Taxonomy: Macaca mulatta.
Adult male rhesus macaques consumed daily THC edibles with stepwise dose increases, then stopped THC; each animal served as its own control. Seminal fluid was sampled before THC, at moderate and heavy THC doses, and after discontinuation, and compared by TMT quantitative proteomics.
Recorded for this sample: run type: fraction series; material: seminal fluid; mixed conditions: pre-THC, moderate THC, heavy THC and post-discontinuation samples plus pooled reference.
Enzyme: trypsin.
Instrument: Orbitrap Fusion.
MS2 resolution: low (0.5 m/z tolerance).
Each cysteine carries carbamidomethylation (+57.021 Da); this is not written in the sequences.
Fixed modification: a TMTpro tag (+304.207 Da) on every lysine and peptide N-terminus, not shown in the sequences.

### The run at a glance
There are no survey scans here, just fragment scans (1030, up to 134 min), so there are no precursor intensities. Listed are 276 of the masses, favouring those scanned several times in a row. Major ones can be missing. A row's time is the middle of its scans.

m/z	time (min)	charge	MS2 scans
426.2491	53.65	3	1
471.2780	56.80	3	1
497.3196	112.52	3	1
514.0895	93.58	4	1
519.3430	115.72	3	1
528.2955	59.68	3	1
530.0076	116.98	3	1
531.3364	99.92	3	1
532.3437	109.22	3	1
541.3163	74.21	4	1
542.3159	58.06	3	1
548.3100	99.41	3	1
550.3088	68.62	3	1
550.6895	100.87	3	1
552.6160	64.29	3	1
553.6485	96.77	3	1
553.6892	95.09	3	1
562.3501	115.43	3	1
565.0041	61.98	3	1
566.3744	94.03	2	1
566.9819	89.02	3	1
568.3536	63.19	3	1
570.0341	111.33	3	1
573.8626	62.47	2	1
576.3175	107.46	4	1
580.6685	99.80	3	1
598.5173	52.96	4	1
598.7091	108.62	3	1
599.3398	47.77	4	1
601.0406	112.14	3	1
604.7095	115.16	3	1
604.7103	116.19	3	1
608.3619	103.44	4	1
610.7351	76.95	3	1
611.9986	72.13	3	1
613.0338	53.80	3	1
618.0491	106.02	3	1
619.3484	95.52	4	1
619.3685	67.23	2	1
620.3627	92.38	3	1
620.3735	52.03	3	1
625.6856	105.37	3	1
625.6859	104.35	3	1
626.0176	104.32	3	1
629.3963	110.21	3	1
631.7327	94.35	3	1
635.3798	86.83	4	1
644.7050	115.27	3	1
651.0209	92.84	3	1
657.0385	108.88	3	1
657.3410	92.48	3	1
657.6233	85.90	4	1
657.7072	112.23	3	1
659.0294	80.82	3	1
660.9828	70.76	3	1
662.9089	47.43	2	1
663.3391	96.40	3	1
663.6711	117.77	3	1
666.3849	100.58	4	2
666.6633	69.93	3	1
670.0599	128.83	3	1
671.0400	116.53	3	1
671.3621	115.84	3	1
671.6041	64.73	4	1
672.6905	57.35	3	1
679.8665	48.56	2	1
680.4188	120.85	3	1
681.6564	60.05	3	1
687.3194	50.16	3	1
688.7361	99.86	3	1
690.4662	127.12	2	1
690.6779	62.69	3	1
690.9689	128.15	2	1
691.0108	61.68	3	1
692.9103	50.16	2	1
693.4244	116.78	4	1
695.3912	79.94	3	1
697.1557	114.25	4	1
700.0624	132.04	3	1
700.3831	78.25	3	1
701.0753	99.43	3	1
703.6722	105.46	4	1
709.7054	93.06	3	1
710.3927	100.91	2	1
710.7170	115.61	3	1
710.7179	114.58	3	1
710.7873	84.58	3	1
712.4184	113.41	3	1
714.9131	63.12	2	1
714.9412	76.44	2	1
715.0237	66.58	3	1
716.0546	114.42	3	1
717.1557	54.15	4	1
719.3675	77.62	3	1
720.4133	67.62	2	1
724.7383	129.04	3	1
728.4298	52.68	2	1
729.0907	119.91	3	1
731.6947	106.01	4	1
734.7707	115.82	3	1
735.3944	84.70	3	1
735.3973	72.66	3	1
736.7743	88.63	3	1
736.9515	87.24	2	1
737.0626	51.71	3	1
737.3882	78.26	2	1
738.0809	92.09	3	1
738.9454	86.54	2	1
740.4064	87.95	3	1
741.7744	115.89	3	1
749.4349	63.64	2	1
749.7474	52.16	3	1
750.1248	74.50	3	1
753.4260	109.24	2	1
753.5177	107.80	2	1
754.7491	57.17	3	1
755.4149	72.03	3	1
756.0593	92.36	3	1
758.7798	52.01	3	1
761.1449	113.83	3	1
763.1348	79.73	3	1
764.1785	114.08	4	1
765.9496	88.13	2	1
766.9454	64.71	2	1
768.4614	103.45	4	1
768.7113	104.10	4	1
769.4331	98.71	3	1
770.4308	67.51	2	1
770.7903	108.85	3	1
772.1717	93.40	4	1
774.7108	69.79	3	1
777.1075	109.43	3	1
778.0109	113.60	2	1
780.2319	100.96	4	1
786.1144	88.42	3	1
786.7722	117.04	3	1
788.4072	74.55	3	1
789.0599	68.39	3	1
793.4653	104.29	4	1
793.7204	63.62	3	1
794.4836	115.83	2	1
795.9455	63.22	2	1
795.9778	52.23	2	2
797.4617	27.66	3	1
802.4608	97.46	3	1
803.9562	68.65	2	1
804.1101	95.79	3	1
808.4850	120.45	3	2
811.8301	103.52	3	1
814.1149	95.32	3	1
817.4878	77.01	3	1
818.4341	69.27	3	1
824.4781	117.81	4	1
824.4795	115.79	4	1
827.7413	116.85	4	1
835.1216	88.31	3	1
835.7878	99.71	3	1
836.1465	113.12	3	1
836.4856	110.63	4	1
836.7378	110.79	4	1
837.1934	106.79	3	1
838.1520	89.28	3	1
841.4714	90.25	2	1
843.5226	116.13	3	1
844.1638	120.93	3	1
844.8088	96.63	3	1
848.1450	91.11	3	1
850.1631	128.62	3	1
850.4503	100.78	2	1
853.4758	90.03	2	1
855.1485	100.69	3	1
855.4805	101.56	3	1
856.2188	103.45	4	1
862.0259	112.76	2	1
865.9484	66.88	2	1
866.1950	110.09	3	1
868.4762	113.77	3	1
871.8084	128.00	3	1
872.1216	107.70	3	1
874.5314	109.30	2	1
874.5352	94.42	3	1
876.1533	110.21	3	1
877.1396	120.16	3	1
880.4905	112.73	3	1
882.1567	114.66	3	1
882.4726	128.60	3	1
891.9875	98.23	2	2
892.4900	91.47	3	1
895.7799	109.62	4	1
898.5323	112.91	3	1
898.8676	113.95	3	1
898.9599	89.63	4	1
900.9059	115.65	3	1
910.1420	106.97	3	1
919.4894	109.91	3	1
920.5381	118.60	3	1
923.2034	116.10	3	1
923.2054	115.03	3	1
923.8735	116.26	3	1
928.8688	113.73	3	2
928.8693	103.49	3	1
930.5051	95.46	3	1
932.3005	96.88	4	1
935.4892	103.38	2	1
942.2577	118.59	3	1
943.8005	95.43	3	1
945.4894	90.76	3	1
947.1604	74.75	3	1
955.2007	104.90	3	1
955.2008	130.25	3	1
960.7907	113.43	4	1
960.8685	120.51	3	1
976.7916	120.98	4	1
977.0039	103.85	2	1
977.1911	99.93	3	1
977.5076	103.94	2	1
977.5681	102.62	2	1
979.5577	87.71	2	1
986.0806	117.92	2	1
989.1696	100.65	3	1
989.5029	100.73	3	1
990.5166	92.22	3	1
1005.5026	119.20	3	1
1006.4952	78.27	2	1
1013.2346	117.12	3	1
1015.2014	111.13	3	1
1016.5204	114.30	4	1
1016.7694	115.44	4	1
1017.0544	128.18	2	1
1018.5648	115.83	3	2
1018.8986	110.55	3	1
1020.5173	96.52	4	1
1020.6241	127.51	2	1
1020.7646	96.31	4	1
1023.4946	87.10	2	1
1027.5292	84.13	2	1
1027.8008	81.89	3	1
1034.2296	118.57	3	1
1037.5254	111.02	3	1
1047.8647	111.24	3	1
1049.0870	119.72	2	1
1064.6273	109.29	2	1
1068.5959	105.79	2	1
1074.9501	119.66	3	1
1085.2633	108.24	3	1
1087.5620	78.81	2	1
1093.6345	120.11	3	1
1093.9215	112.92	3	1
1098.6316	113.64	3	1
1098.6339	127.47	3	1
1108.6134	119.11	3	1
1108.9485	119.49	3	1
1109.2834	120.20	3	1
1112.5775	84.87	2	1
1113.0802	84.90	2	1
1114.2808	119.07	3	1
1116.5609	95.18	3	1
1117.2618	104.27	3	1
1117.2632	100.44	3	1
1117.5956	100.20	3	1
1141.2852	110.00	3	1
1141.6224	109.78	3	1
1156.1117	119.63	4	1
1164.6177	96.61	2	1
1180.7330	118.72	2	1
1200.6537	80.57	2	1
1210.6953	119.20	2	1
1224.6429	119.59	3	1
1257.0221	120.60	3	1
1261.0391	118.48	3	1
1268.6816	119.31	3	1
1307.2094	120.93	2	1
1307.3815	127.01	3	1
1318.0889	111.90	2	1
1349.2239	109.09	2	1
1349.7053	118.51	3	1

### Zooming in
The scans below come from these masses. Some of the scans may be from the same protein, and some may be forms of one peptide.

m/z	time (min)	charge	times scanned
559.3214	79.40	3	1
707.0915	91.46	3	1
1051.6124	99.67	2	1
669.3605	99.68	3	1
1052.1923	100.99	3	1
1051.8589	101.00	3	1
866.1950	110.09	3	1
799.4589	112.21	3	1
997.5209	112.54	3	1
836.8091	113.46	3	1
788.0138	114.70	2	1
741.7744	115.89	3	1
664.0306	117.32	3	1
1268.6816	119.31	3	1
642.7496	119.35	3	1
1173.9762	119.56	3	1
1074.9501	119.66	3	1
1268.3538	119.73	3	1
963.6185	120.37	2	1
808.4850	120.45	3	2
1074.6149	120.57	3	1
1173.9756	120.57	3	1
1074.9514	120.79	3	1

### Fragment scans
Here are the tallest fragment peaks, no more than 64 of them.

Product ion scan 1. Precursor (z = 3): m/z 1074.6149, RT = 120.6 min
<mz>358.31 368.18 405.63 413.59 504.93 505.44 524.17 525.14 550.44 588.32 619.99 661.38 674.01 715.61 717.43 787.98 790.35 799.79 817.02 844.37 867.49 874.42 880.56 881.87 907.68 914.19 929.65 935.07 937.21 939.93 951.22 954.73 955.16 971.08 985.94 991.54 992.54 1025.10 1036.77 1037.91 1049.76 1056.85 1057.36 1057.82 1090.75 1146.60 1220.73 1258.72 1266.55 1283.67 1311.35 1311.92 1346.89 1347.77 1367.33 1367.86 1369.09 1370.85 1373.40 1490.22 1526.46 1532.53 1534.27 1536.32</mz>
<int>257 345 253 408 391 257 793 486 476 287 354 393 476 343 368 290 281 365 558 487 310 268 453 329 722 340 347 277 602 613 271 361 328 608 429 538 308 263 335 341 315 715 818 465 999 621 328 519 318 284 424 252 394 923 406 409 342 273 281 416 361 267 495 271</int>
Identified fragments: y2 at 588.32, y4 at 844.37, y7 at 1258.72, y18+++ at 874.42, y19++ at 1367.33, b4 at 715.61, b4++ at 358.31, b6 at 991.54, b7 at 1090.75, b9 at 1346.89, b6 isotope at 992.54
Proposed sequence: ALLIFEVQQPFLFLLWDQQHK, probability 65%

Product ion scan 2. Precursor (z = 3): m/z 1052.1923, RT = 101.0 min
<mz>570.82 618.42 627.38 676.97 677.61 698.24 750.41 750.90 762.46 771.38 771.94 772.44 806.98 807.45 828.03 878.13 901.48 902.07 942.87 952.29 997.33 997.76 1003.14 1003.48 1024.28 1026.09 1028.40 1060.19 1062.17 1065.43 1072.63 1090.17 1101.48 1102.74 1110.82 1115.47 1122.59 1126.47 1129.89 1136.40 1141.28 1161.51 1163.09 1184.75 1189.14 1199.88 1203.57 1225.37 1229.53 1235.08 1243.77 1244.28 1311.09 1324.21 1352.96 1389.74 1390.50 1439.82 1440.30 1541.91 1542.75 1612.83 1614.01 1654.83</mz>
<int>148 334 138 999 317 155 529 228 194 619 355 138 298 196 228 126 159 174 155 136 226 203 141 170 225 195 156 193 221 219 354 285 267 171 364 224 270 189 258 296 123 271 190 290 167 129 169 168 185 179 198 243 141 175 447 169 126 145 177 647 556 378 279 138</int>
Identified fragments: y10++ at 771.94, y12++ at 902.07, b10 at 1352.96, b10++ at 676.97, b11++ at 750.41, b12 at 1612.83, b12++ at 806.98, b16++ at 1028.40, b17++ at 1244.28, b18++ at 1324.21, b19++ at 1389.74, b20++ at 1440.30, b8-H2O at 1122.59, b12 isotope at 1614.01
Proposed sequence: AQGFTEDSIVFLPQ[Deamidated]TDKCMTEQ, probability 50%; else AQGFTEDSIVFLPQTDKCMTEQ[Deamidated], probability 15%; else AQGFTEDSIVFLPQTDKCMTEQ as its M+1 isotope, probability 15%

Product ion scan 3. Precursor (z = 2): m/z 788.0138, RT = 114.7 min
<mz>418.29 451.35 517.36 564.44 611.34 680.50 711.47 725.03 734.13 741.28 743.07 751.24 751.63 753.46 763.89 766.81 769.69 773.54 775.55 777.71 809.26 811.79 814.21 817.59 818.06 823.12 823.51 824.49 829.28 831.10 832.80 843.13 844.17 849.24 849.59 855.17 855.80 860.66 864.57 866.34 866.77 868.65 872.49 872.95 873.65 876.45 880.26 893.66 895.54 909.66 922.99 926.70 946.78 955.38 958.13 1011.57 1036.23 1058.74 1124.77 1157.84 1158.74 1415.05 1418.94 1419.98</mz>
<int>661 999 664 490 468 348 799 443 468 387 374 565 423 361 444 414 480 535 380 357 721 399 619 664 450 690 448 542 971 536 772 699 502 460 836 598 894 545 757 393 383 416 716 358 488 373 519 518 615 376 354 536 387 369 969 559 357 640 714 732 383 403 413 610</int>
Identified fragments: y1 at 451.35, y2 at 564.44, y3 at 711.47, y4 at 824.49, y5 at 895.54, y6 at 1058.74, y7 at 1157.84, b1 at 418.29, b2 at 517.36, b3 at 680.50, b5 at 864.57, b6 at 1011.57, b7 at 1124.77, y7 isotope at 1158.74
Proposed sequence: LVYAIFLK, probability 99%

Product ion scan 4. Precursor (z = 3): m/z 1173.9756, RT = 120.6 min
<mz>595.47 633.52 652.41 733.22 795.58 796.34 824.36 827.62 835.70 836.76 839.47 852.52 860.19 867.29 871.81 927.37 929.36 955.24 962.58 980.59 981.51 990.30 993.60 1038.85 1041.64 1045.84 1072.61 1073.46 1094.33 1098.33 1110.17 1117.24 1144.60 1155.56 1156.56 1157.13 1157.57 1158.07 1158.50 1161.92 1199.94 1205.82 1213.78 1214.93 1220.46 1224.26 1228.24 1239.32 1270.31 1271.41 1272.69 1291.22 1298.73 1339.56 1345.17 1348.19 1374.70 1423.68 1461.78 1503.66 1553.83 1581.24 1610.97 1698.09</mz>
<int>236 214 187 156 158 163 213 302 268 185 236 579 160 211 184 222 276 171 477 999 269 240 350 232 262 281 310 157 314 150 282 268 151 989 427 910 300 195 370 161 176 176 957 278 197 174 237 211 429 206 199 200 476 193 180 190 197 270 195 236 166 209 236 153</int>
Identified fragments: y4 at 795.58, y5 at 852.52, y7 at 980.59, b19++ at 1157.13, b20++ at 1213.78, b21++ at 1270.31, b22++ at 1298.73, y7 isotope at 981.51
Proposed sequence: AETNMAFSPFSIASLLTQVLLGAGENTK as its M+1 isotope, probability 60%

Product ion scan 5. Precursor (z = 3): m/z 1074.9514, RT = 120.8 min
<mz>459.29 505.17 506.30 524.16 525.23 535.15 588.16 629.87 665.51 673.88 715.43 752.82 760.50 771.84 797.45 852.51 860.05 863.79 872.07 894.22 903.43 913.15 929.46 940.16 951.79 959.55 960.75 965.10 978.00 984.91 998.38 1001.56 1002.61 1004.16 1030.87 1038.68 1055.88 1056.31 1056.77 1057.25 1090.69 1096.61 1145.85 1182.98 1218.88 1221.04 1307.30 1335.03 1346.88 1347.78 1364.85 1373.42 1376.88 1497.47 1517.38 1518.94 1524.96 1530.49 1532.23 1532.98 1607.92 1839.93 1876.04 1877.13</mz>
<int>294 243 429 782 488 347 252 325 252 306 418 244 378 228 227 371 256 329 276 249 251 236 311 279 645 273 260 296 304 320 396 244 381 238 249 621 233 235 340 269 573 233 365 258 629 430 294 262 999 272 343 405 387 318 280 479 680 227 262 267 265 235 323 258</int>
Identified fragments: y5 at 959.55, y6 at 1145.85, y9 at 1518.94, y12 at 1876.04, y13++ at 1002.61, b4 at 715.43, b7 at 1090.69, b8 at 1218.88, b9 at 1346.88, b12++ at 852.51, b9 isotope at 1347.78, y12 isotope at 1877.13
Proposed sequence: ALLIFEVQQPFLFLLWDQQHK as its M+1 isotope, probability 90%

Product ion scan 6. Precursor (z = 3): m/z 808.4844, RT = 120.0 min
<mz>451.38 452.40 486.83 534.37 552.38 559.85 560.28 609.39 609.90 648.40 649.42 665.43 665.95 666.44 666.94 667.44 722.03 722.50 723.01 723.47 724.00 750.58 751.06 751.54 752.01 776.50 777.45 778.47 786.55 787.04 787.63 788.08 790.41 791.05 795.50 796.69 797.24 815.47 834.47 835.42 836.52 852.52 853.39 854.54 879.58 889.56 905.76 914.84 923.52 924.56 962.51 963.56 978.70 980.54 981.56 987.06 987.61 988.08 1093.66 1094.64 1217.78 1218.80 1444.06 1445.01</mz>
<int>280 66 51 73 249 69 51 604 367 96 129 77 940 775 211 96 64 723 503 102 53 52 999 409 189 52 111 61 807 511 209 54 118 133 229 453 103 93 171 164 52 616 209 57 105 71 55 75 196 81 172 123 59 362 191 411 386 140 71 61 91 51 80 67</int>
Identified fragments: y1 at 451.38, y2 at 552.38, y3 at 666.44, y4 at 795.50, y5 at 852.52, y6 at 923.52, y7 at 980.54, y8 at 1093.66, b5 at 776.50, b6 at 889.56, b8++ at 559.85, b9 at 1217.78, b9++ at 609.39, b10++ at 665.95, b11 at 1444.06, b11++ at 722.50, b12++ at 751.06, b13++ at 786.55, b15++ at 879.58, b17++ at 987.06, y2-H2O at 534.37, y3-H2O at 648.40, y3-NH3 at 649.42, y5-H2O at 834.47, y7-H2O at 962.51, y4-H2O or b13-H2O++ at 777.45, b14++ or y13-H2O++ at 815.47, y1 isotope at 452.40, y5 isotope at 853.39, y7 isotope at 981.56, y8 isotope at 1094.64, b9 isotope at 1218.80, b11 isotope at 1445.01
Proposed sequence: SIASLLTQVLLGAGENTK, probability 99%

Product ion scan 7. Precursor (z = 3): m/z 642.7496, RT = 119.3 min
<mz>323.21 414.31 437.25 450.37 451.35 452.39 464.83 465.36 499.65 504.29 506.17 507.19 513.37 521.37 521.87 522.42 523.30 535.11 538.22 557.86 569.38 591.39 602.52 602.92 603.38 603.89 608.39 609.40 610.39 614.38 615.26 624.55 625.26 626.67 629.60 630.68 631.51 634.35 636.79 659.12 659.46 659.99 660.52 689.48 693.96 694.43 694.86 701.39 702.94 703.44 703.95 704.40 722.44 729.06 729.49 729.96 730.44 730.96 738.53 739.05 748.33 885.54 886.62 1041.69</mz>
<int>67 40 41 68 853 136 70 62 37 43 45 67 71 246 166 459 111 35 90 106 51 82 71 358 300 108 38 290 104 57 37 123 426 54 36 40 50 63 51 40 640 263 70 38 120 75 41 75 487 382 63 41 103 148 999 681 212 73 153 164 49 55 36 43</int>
Identified fragments: y1 at 451.35, y2 at 522.42, y3 at 609.40, y4 at 722.44, y5 at 885.54, b6++ at 464.83, b7 at 1041.69, b7++ at 521.37, b8++ at 602.92, b9++ at 659.46, b10++ at 702.94, b11++ at 738.53, y3-H2O at 591.39, b10-H2O++ at 693.96, b11-H2O++ at 729.49, a3 at 602.52, y1 isotope at 452.39, y2 isotope at 523.30, y3 isotope at 610.39, y5 isotope at 886.62
Proposed sequence: LVLLNAIYLSAK, probability 99%

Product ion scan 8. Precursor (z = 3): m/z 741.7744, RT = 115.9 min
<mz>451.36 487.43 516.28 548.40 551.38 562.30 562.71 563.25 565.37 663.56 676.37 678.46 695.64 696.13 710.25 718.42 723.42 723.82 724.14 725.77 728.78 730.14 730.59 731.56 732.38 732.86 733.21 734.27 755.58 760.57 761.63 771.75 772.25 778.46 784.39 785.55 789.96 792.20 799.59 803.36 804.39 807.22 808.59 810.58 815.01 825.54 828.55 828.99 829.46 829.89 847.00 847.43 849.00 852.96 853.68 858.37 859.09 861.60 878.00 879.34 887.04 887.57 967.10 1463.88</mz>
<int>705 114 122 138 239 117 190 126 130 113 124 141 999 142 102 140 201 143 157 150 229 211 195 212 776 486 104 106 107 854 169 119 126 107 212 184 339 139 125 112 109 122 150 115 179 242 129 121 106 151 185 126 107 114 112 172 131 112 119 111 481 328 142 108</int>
Identified fragments: y1 at 451.36, y3 at 663.56, y4 at 760.57, y5 at 861.60, y7++ at 562.30, b8++ at 551.38, b11 at 1463.88, b11++ at 732.38, b14++ at 887.04, a2 or b6++ at 487.43, y4 isotope at 761.63
Proposed sequence: IPLDMVAGFNTPLVK, probability 90%

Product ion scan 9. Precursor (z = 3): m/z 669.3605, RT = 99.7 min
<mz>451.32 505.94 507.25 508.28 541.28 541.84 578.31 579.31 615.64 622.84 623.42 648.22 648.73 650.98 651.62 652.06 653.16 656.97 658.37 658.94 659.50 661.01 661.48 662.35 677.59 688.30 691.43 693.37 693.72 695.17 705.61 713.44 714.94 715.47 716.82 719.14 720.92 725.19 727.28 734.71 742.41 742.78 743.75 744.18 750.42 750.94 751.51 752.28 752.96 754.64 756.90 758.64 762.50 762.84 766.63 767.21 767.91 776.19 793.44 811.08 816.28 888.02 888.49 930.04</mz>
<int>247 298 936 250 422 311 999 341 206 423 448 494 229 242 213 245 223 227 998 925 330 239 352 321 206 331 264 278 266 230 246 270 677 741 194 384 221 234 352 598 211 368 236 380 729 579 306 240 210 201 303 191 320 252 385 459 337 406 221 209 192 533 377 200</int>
Identified fragments: y4 at 507.25, y5 at 578.31, y6 at 691.43, y7 at 762.50, b8++ at 541.28, b9++ at 622.84, b10++ at 658.37, b11++ at 714.94, b12++ at 750.42, b14++ at 888.02, y4 isotope at 508.28, y5 isotope at 579.31
Proposed sequence: SYTVAIAAYALAQM[Oxidation]GR, probability 90%

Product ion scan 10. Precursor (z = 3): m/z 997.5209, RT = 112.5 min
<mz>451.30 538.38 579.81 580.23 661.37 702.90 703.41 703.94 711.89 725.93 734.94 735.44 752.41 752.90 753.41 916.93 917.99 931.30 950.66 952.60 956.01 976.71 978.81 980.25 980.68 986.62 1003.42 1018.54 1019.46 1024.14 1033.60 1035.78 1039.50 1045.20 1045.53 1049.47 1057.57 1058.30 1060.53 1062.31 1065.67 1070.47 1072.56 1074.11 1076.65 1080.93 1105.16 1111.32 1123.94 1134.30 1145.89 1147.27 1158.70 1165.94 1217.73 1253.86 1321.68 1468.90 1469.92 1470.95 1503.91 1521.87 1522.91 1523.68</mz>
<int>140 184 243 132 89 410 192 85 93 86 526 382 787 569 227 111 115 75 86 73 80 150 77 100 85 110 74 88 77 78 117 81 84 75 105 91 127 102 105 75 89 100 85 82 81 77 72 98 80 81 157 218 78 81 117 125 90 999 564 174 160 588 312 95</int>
Identified fragments: none
Proposed sequence: no reliable match

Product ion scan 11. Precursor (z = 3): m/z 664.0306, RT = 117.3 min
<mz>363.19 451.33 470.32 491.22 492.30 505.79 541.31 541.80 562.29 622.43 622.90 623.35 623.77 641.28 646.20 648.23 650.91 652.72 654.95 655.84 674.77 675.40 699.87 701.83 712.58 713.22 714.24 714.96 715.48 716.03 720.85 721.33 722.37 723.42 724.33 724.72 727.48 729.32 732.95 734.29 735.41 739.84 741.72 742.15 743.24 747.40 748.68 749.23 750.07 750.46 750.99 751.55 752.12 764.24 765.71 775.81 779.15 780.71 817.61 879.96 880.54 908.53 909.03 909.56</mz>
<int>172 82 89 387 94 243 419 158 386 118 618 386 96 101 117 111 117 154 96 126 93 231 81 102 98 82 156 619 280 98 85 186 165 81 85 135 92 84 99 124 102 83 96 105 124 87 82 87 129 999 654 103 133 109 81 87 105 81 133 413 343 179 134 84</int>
Compared with scan 9, this peptide measures about 15.99 Da lighter. Recurring here: that scan's b8++, b9++, b11++ and b12++. Moved by the same mass, divided by the ion's charge: scan 9's b14++ to 879.96, y4 to 491.22, y5 to 562.29, y6 to 675.40.
Identified fragments: y3 at 363.19, y4 at 491.22, y5 at 562.29, y6 at 675.40, b8++ at 541.31, b9++ at 622.90, b11++ at 714.96, b12++ at 750.46, b14++ at 879.96, b15++ at 908.53, y4 isotope at 492.30
Proposed sequence: SYTVAIAAYALAQMGR, probability 90%

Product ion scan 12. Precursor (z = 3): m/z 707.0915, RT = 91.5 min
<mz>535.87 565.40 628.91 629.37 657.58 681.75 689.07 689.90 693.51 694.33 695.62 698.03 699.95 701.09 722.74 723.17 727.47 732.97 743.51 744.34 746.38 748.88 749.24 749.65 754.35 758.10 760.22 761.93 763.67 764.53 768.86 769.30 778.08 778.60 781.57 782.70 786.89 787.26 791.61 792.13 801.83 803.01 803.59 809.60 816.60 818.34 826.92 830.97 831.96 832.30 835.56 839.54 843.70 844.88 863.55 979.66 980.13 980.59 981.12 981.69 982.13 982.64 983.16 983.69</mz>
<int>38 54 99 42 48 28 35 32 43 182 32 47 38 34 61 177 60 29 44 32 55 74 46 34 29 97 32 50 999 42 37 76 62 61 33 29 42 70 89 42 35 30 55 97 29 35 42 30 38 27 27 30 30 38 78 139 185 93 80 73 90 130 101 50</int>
Identified fragments: y2 at 565.40, y3 at 693.51, y5 at 863.55, b4++ at 628.91
Proposed sequence: FKWWGLQNK, probability 90%

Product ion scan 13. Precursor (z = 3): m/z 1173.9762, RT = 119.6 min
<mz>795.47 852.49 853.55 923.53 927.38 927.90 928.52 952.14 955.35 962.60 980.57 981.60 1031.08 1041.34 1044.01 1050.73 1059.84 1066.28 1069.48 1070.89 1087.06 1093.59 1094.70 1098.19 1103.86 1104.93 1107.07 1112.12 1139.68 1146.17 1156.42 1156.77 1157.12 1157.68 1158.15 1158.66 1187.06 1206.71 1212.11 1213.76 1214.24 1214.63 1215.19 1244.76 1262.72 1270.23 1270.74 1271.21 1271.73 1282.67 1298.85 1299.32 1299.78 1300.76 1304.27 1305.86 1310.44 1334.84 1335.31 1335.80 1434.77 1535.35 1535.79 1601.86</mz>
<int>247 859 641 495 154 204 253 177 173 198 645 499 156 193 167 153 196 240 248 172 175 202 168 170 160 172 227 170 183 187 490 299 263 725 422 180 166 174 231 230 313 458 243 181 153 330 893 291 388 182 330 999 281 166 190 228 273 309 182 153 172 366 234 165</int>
Relative to scan 6, the neutral mass is about 1096.48 Da heavier. The peaks in common include scan 6's y4, y5, y6, y7 and y8. Moved by the same mass, divided by the ion's charge: scan 6's b9++ to 1157.68 (b19++ here), b10++ to 1214.63 (b20++ here), b11++ to 1270.74 (b21++ here), b12++ to 1299.32 (b22++ here), b13++ to 1334.84 (b23++ here).
Identified fragments: y4 at 795.47, y5 at 852.49, y6 at 923.53, y7 at 980.57, y8 at 1093.59, y9 at 1206.71, y10 at 1305.86, y11 at 1434.77, b7 at 1069.48, b17++ at 1044.01, b19++ at 1157.68, b20++ at 1214.63, b21++ at 1270.74, b22++ at 1299.32, b23++ at 1334.84, b27++ at 1535.35, y7 isotope at 981.60, y8 isotope at 1094.70
Proposed sequence: AETNMAFSPFSIASLLTQ[Deamidated]VLLGAGENTK, probability 70%; else AETNMAFSPFSIASLLTQVLLGAGENTK as its M+1 isotope, probability 10%

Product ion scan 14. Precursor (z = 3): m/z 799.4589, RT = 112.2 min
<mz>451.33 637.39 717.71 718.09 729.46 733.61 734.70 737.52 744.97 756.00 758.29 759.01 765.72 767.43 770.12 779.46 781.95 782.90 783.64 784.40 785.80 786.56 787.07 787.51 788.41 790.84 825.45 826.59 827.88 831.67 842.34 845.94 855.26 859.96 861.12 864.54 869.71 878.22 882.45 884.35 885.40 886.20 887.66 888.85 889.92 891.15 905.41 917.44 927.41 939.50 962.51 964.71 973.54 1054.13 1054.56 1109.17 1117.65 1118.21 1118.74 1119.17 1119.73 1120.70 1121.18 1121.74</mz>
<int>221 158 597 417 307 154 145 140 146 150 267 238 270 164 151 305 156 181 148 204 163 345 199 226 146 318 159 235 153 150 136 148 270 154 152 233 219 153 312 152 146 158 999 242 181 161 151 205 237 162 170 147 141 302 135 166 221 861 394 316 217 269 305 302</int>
Identified fragments: y1 at 451.33, y6++ at 637.39, y8++ at 729.46, y9++ at 787.07, b4 at 939.50, b11++ at 973.54
Proposed sequence: WFWDLATGTMKK, probability 90%

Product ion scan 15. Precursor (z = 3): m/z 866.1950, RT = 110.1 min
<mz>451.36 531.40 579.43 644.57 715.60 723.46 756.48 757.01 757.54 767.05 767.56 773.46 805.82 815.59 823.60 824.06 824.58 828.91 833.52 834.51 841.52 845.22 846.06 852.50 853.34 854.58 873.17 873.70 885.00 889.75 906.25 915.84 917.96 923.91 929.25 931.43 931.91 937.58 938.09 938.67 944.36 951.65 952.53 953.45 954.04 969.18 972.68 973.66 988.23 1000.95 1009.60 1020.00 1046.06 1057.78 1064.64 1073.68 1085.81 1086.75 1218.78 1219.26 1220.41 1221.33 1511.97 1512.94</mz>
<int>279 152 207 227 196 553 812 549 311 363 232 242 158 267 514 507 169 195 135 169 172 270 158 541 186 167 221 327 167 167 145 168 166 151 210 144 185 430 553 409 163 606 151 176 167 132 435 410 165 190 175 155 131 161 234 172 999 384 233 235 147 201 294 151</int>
Identified fragments: y1 at 451.36, y2 at 579.43, y4 at 723.46, y5 at 852.50, y6 at 951.65, y7 at 1064.64, y11 at 1511.97, y11++ at 756.48, y13++ at 841.52, b2 at 531.40, b3 at 644.57, b4 at 715.60, b7 at 972.68, b8 at 1085.81, b12++ at 767.05, b13++ at 823.60, b14++ at 873.17, b15++ at 937.58, b17++ at 1009.60, b18++ at 1073.68, y5-H2O at 834.51, a8 at 1057.78, y5 isotope at 853.34, y6 isotope at 952.53, b8 isotope at 1086.75, y11 isotope at 1512.94
Proposed sequence: LLLASLGIPVNHLVEGSQK, probability 99%

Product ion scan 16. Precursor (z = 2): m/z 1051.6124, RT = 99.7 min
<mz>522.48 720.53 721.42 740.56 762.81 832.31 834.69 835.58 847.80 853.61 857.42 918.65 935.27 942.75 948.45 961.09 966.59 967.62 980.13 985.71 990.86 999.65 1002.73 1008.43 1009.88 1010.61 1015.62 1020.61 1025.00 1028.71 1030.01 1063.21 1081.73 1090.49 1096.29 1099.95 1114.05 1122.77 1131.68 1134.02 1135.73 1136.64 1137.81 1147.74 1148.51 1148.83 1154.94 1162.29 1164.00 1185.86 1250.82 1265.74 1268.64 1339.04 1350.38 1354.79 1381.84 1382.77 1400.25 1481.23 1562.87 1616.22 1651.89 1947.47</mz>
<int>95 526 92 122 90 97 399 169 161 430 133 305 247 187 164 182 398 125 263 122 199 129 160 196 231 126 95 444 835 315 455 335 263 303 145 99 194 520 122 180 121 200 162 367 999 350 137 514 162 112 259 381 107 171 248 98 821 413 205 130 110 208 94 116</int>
Identified fragments: y2 at 522.48, y4 at 720.53, y5 at 834.69, y8 at 1135.73, b4 at 740.56, b5 at 853.61, b6 at 966.59, b10 at 1381.84, b8-H2O at 1136.64, b9-NH3 at 1250.82, y12 or b12-NH3 at 1562.87, y4 isotope at 721.42, b6 isotope at 967.62, b8-H2O isotope at 1137.81, b10 isotope at 1382.77
Proposed sequence: SFSNIISTLNPTAK as its M+1 isotope, probability 95%; else SFSNIISTLN[Deamidated]PTAK, probability 5%
The 1 Da shift has two readings: isotope or deamidation.

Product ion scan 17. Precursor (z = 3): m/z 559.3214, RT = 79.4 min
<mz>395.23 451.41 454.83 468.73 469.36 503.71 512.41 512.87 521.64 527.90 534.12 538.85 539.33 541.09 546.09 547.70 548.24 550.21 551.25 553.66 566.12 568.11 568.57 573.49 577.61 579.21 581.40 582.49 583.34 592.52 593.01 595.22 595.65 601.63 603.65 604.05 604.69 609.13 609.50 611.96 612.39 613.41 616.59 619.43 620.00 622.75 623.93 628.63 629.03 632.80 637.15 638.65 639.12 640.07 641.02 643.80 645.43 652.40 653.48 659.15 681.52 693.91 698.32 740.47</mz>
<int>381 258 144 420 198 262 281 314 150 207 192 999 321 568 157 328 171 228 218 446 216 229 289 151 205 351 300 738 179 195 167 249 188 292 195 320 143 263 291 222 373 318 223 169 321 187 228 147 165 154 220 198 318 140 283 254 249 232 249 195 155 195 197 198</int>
Identified fragments: y1 at 451.41, y2 at 582.49, y3 at 653.48, y4 at 740.47, b2 at 581.40, b4++ at 395.23, b5++ at 468.73, b6++ at 512.41, prec-H2O+++ at 553.66, y2 isotope at 583.34
Proposed sequence: LYHAFSAMK, probability 95%

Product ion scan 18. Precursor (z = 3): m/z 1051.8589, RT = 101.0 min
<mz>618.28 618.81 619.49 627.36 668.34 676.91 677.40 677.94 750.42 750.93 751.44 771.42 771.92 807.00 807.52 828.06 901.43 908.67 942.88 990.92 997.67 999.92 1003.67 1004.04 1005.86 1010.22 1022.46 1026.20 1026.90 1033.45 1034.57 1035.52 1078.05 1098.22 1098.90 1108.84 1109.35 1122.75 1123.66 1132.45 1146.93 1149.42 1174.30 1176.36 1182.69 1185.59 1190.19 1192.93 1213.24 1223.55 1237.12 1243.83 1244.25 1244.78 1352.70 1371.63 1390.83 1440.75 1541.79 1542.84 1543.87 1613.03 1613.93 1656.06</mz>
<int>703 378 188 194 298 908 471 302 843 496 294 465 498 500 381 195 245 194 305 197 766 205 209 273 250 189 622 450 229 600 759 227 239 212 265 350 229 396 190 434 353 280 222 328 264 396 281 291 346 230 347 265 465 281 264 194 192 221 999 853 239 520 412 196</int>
Identified fragments: y5 at 668.34, y10 at 1541.79, y10++ at 771.42, y11++ at 828.06, y12++ at 901.43, y16++ at 1108.84, y18++ at 1223.55, b10 at 1352.70, b11++ at 750.42, b12 at 1613.03, b12++ at 807.00, b17++ at 1243.83, y10 isotope at 1542.84, b12 isotope at 1613.93
Proposed sequence: AQGFTEDSIVFLPQTDKCMTEQ, probability 90%

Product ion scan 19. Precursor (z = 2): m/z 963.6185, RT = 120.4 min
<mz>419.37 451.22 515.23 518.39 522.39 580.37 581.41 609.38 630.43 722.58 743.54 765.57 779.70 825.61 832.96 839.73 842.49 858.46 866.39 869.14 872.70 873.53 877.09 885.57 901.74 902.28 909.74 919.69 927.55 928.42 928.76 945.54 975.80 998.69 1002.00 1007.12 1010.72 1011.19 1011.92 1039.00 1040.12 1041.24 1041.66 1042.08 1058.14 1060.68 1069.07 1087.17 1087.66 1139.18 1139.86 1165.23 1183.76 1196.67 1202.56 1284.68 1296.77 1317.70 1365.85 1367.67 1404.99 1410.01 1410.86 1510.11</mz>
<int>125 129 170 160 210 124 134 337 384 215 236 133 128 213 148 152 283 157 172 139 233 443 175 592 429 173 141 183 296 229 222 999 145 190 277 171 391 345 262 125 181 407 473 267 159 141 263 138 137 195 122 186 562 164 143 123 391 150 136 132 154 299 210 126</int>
The same neutral mass as scan 7, at another charge. Recurring here: that scan's b7, y1, y2, y3, y4 and y5.
Identified fragments: y1 at 451.22, y2 at 522.39, y3 at 609.38, y4 at 722.58, y5 at 885.57, y6 at 998.69, y8 at 1183.76, y9 at 1296.77, y10 at 1410.01, b3 at 630.43, b4 at 743.54, b7 at 1041.66, b9 at 1317.70, b10 at 1404.99, y10 isotope at 1410.86
Proposed sequence: LVLLNAIYLSAK, probability 99%

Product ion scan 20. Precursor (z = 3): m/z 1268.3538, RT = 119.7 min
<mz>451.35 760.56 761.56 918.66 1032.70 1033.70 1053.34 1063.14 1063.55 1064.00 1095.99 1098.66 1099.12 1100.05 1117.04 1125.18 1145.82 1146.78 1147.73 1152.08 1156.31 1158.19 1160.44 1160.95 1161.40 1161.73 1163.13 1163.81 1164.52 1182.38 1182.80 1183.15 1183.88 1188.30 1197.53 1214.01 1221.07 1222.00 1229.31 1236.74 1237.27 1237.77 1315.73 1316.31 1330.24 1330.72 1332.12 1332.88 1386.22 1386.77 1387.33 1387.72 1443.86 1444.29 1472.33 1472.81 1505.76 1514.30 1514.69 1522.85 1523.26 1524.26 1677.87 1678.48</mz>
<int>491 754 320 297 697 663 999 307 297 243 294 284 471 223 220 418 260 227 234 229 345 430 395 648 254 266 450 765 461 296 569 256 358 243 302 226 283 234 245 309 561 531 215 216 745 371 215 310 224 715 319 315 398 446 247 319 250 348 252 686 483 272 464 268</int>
Identified fragments: y1 at 451.35, y4 at 760.56, y6 at 918.66, y8 at 1145.82, b17++ at 1063.14, b18++ at 1098.66, b19++ at 1163.13, b20++ at 1236.74, y7 or b7 at 1032.70, y22++ or b22++ at 1386.22, y4 isotope at 761.56, y8 isotope at 1146.78
Proposed sequence: LPAPVHICVSWESSSGIAEFWINGTPLVK, probability 90%

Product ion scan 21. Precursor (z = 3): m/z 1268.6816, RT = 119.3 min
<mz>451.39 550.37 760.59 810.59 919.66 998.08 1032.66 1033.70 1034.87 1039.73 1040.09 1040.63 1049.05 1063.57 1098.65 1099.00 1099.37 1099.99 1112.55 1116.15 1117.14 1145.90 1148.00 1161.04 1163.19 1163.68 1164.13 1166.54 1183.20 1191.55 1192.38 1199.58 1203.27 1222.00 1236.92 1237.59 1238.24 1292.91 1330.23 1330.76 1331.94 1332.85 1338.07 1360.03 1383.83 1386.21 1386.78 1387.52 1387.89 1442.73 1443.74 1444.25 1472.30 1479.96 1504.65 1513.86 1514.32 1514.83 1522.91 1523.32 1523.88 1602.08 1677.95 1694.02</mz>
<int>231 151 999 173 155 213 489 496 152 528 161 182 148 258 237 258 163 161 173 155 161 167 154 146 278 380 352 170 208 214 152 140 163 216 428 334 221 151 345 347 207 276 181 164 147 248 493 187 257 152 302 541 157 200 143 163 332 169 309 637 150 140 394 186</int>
Identified fragments: none
Proposed sequence: not identified

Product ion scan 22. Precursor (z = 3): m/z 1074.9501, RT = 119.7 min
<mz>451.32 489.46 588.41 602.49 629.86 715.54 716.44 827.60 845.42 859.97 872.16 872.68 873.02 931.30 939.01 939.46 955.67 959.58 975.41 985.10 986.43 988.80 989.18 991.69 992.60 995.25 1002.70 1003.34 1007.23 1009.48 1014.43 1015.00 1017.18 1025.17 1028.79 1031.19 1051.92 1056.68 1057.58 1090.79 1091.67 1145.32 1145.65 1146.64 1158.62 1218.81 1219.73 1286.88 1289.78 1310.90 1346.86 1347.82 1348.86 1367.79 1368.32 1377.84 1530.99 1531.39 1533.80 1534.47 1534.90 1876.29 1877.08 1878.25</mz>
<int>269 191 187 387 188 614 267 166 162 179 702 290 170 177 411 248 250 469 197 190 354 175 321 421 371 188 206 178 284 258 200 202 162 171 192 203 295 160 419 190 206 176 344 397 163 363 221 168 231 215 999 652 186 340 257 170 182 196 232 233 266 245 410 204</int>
Identified fragments: y1 at 451.32, y2 at 588.41, y5 at 959.58, y6 at 1145.65, y7++ at 629.86, y12++ at 939.01, y13++ at 1002.70, y18++ at 1310.90, b2 at 489.46, b3 at 602.49, b4 at 715.54, b6 at 991.69, b7 at 1090.79, b8 at 1218.81, b9 at 1346.86, y4-NH3 at 827.60, b8 isotope at 1219.73, b9 isotope at 1347.82
Proposed sequence: ALLIFEVQQPFLFLLWDQQHK as its M+1 isotope, probability 65%; else ALLIFEVQQPFLFLLWDQ[Deamidated]QHK, probability 10%

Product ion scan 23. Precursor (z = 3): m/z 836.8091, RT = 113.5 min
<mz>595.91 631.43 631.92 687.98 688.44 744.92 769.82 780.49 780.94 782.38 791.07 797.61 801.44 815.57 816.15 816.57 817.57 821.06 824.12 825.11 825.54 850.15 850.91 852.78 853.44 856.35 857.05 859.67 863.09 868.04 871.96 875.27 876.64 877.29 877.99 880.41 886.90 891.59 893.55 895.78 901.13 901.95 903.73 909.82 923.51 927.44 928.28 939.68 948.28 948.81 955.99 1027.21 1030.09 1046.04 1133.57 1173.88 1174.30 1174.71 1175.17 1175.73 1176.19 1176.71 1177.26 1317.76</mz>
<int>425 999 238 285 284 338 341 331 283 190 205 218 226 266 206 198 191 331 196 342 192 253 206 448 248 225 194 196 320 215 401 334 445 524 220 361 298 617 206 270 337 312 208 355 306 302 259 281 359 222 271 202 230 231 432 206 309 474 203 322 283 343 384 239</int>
Identified fragments: y6 at 801.44, y9 at 1133.57, y11 at 1317.76, b3 at 891.59, b6++ at 595.91, b7++ at 631.43, b8++ at 687.98, b9++ at 744.92, b10++ at 780.49, b13++ or y7 at 948.28
Proposed sequence: KGPISVAINAFGMQFYR as its M+1 isotope, probability 99%

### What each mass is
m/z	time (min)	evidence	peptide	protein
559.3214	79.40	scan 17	LYHAFSAMK	SERPING1
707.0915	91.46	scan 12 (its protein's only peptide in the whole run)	FKWWGLQNK	PITPNA (rests on one peptide)
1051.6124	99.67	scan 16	SFSNIISTLNPTAK as its M+1 isotope	QPCT
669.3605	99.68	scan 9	SYTVAIAAYALAQM[Oxidation]GR	Complement C3 (H9EXI6)
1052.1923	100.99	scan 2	AQGFTEDSIVFLPQ[Deamidated]TDKCMTEQ (uncertain)	PTGDS, if the peptide is right
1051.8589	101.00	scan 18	AQGFTEDSIVFLPQTDKCMTEQ	PTGDS
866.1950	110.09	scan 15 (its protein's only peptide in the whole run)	LLLASLGIPVNHLVEGSQK	SCGB3A1 (rests on one peptide)
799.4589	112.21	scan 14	WFWDLATGTMKK	Hemopexin (G7NE15)
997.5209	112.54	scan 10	unknown	-
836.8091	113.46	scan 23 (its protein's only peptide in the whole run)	KGPISVAINAFGMQFYR as its M+1 isotope	Cathepsin F (G7NC50) (rests on one peptide)
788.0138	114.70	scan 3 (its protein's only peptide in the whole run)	LVYAIFLK	Alpha-L-fucosidase (G7MQ76) (rests on one peptide)
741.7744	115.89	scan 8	IPLDMVAGFNTPLVK	BPIFB1
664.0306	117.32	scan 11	SYTVAIAAYALAQMGR	Complement C3 (H9EXI6)
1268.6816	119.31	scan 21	unknown	-
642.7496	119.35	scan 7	LVLLNAIYLSAK	SERPING1
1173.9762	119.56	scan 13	AETNMAFSPFSIASLLTQ[Deamidated]VLLGAGENTK (uncertain)	SERPING1, if the peptide is right
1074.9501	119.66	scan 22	ALLIFEVQQPFLFLLWDQQHK as its M+1 isotope (uncertain)	SERPING1, if the peptide is right
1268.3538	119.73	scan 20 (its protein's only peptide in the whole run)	LPAPVHICVSWESSSGIAEFWINGTPLVK	APCS (rests on one peptide)
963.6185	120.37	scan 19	LVLLNAIYLSAK	SERPING1
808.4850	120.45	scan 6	SIASLLTQVLLGAGENTK	SERPING1
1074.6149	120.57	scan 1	ALLIFEVQQPFLFLLWDQQHK (uncertain)	SERPING1, if the peptide is right
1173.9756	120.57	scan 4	AETNMAFSPFSIASLLTQVLLGAGENTK as its M+1 isotope (uncertain)	SERPING1, if the peptide is right
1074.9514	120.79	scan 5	ALLIFEVQQPFLFLLWDQQHK as its M+1 isotope	SERPING1

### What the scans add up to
- Scans 5, 6, 7, 17 and 19: 4 peptides of Plasma protease C1 inhibitor (SERPING1, F7F4G6). These scans cover residues 280-288, 300-317, 414-425 and 594-614 of its 627 residues. Scans 1, 4, 13 and 22 may belong here too.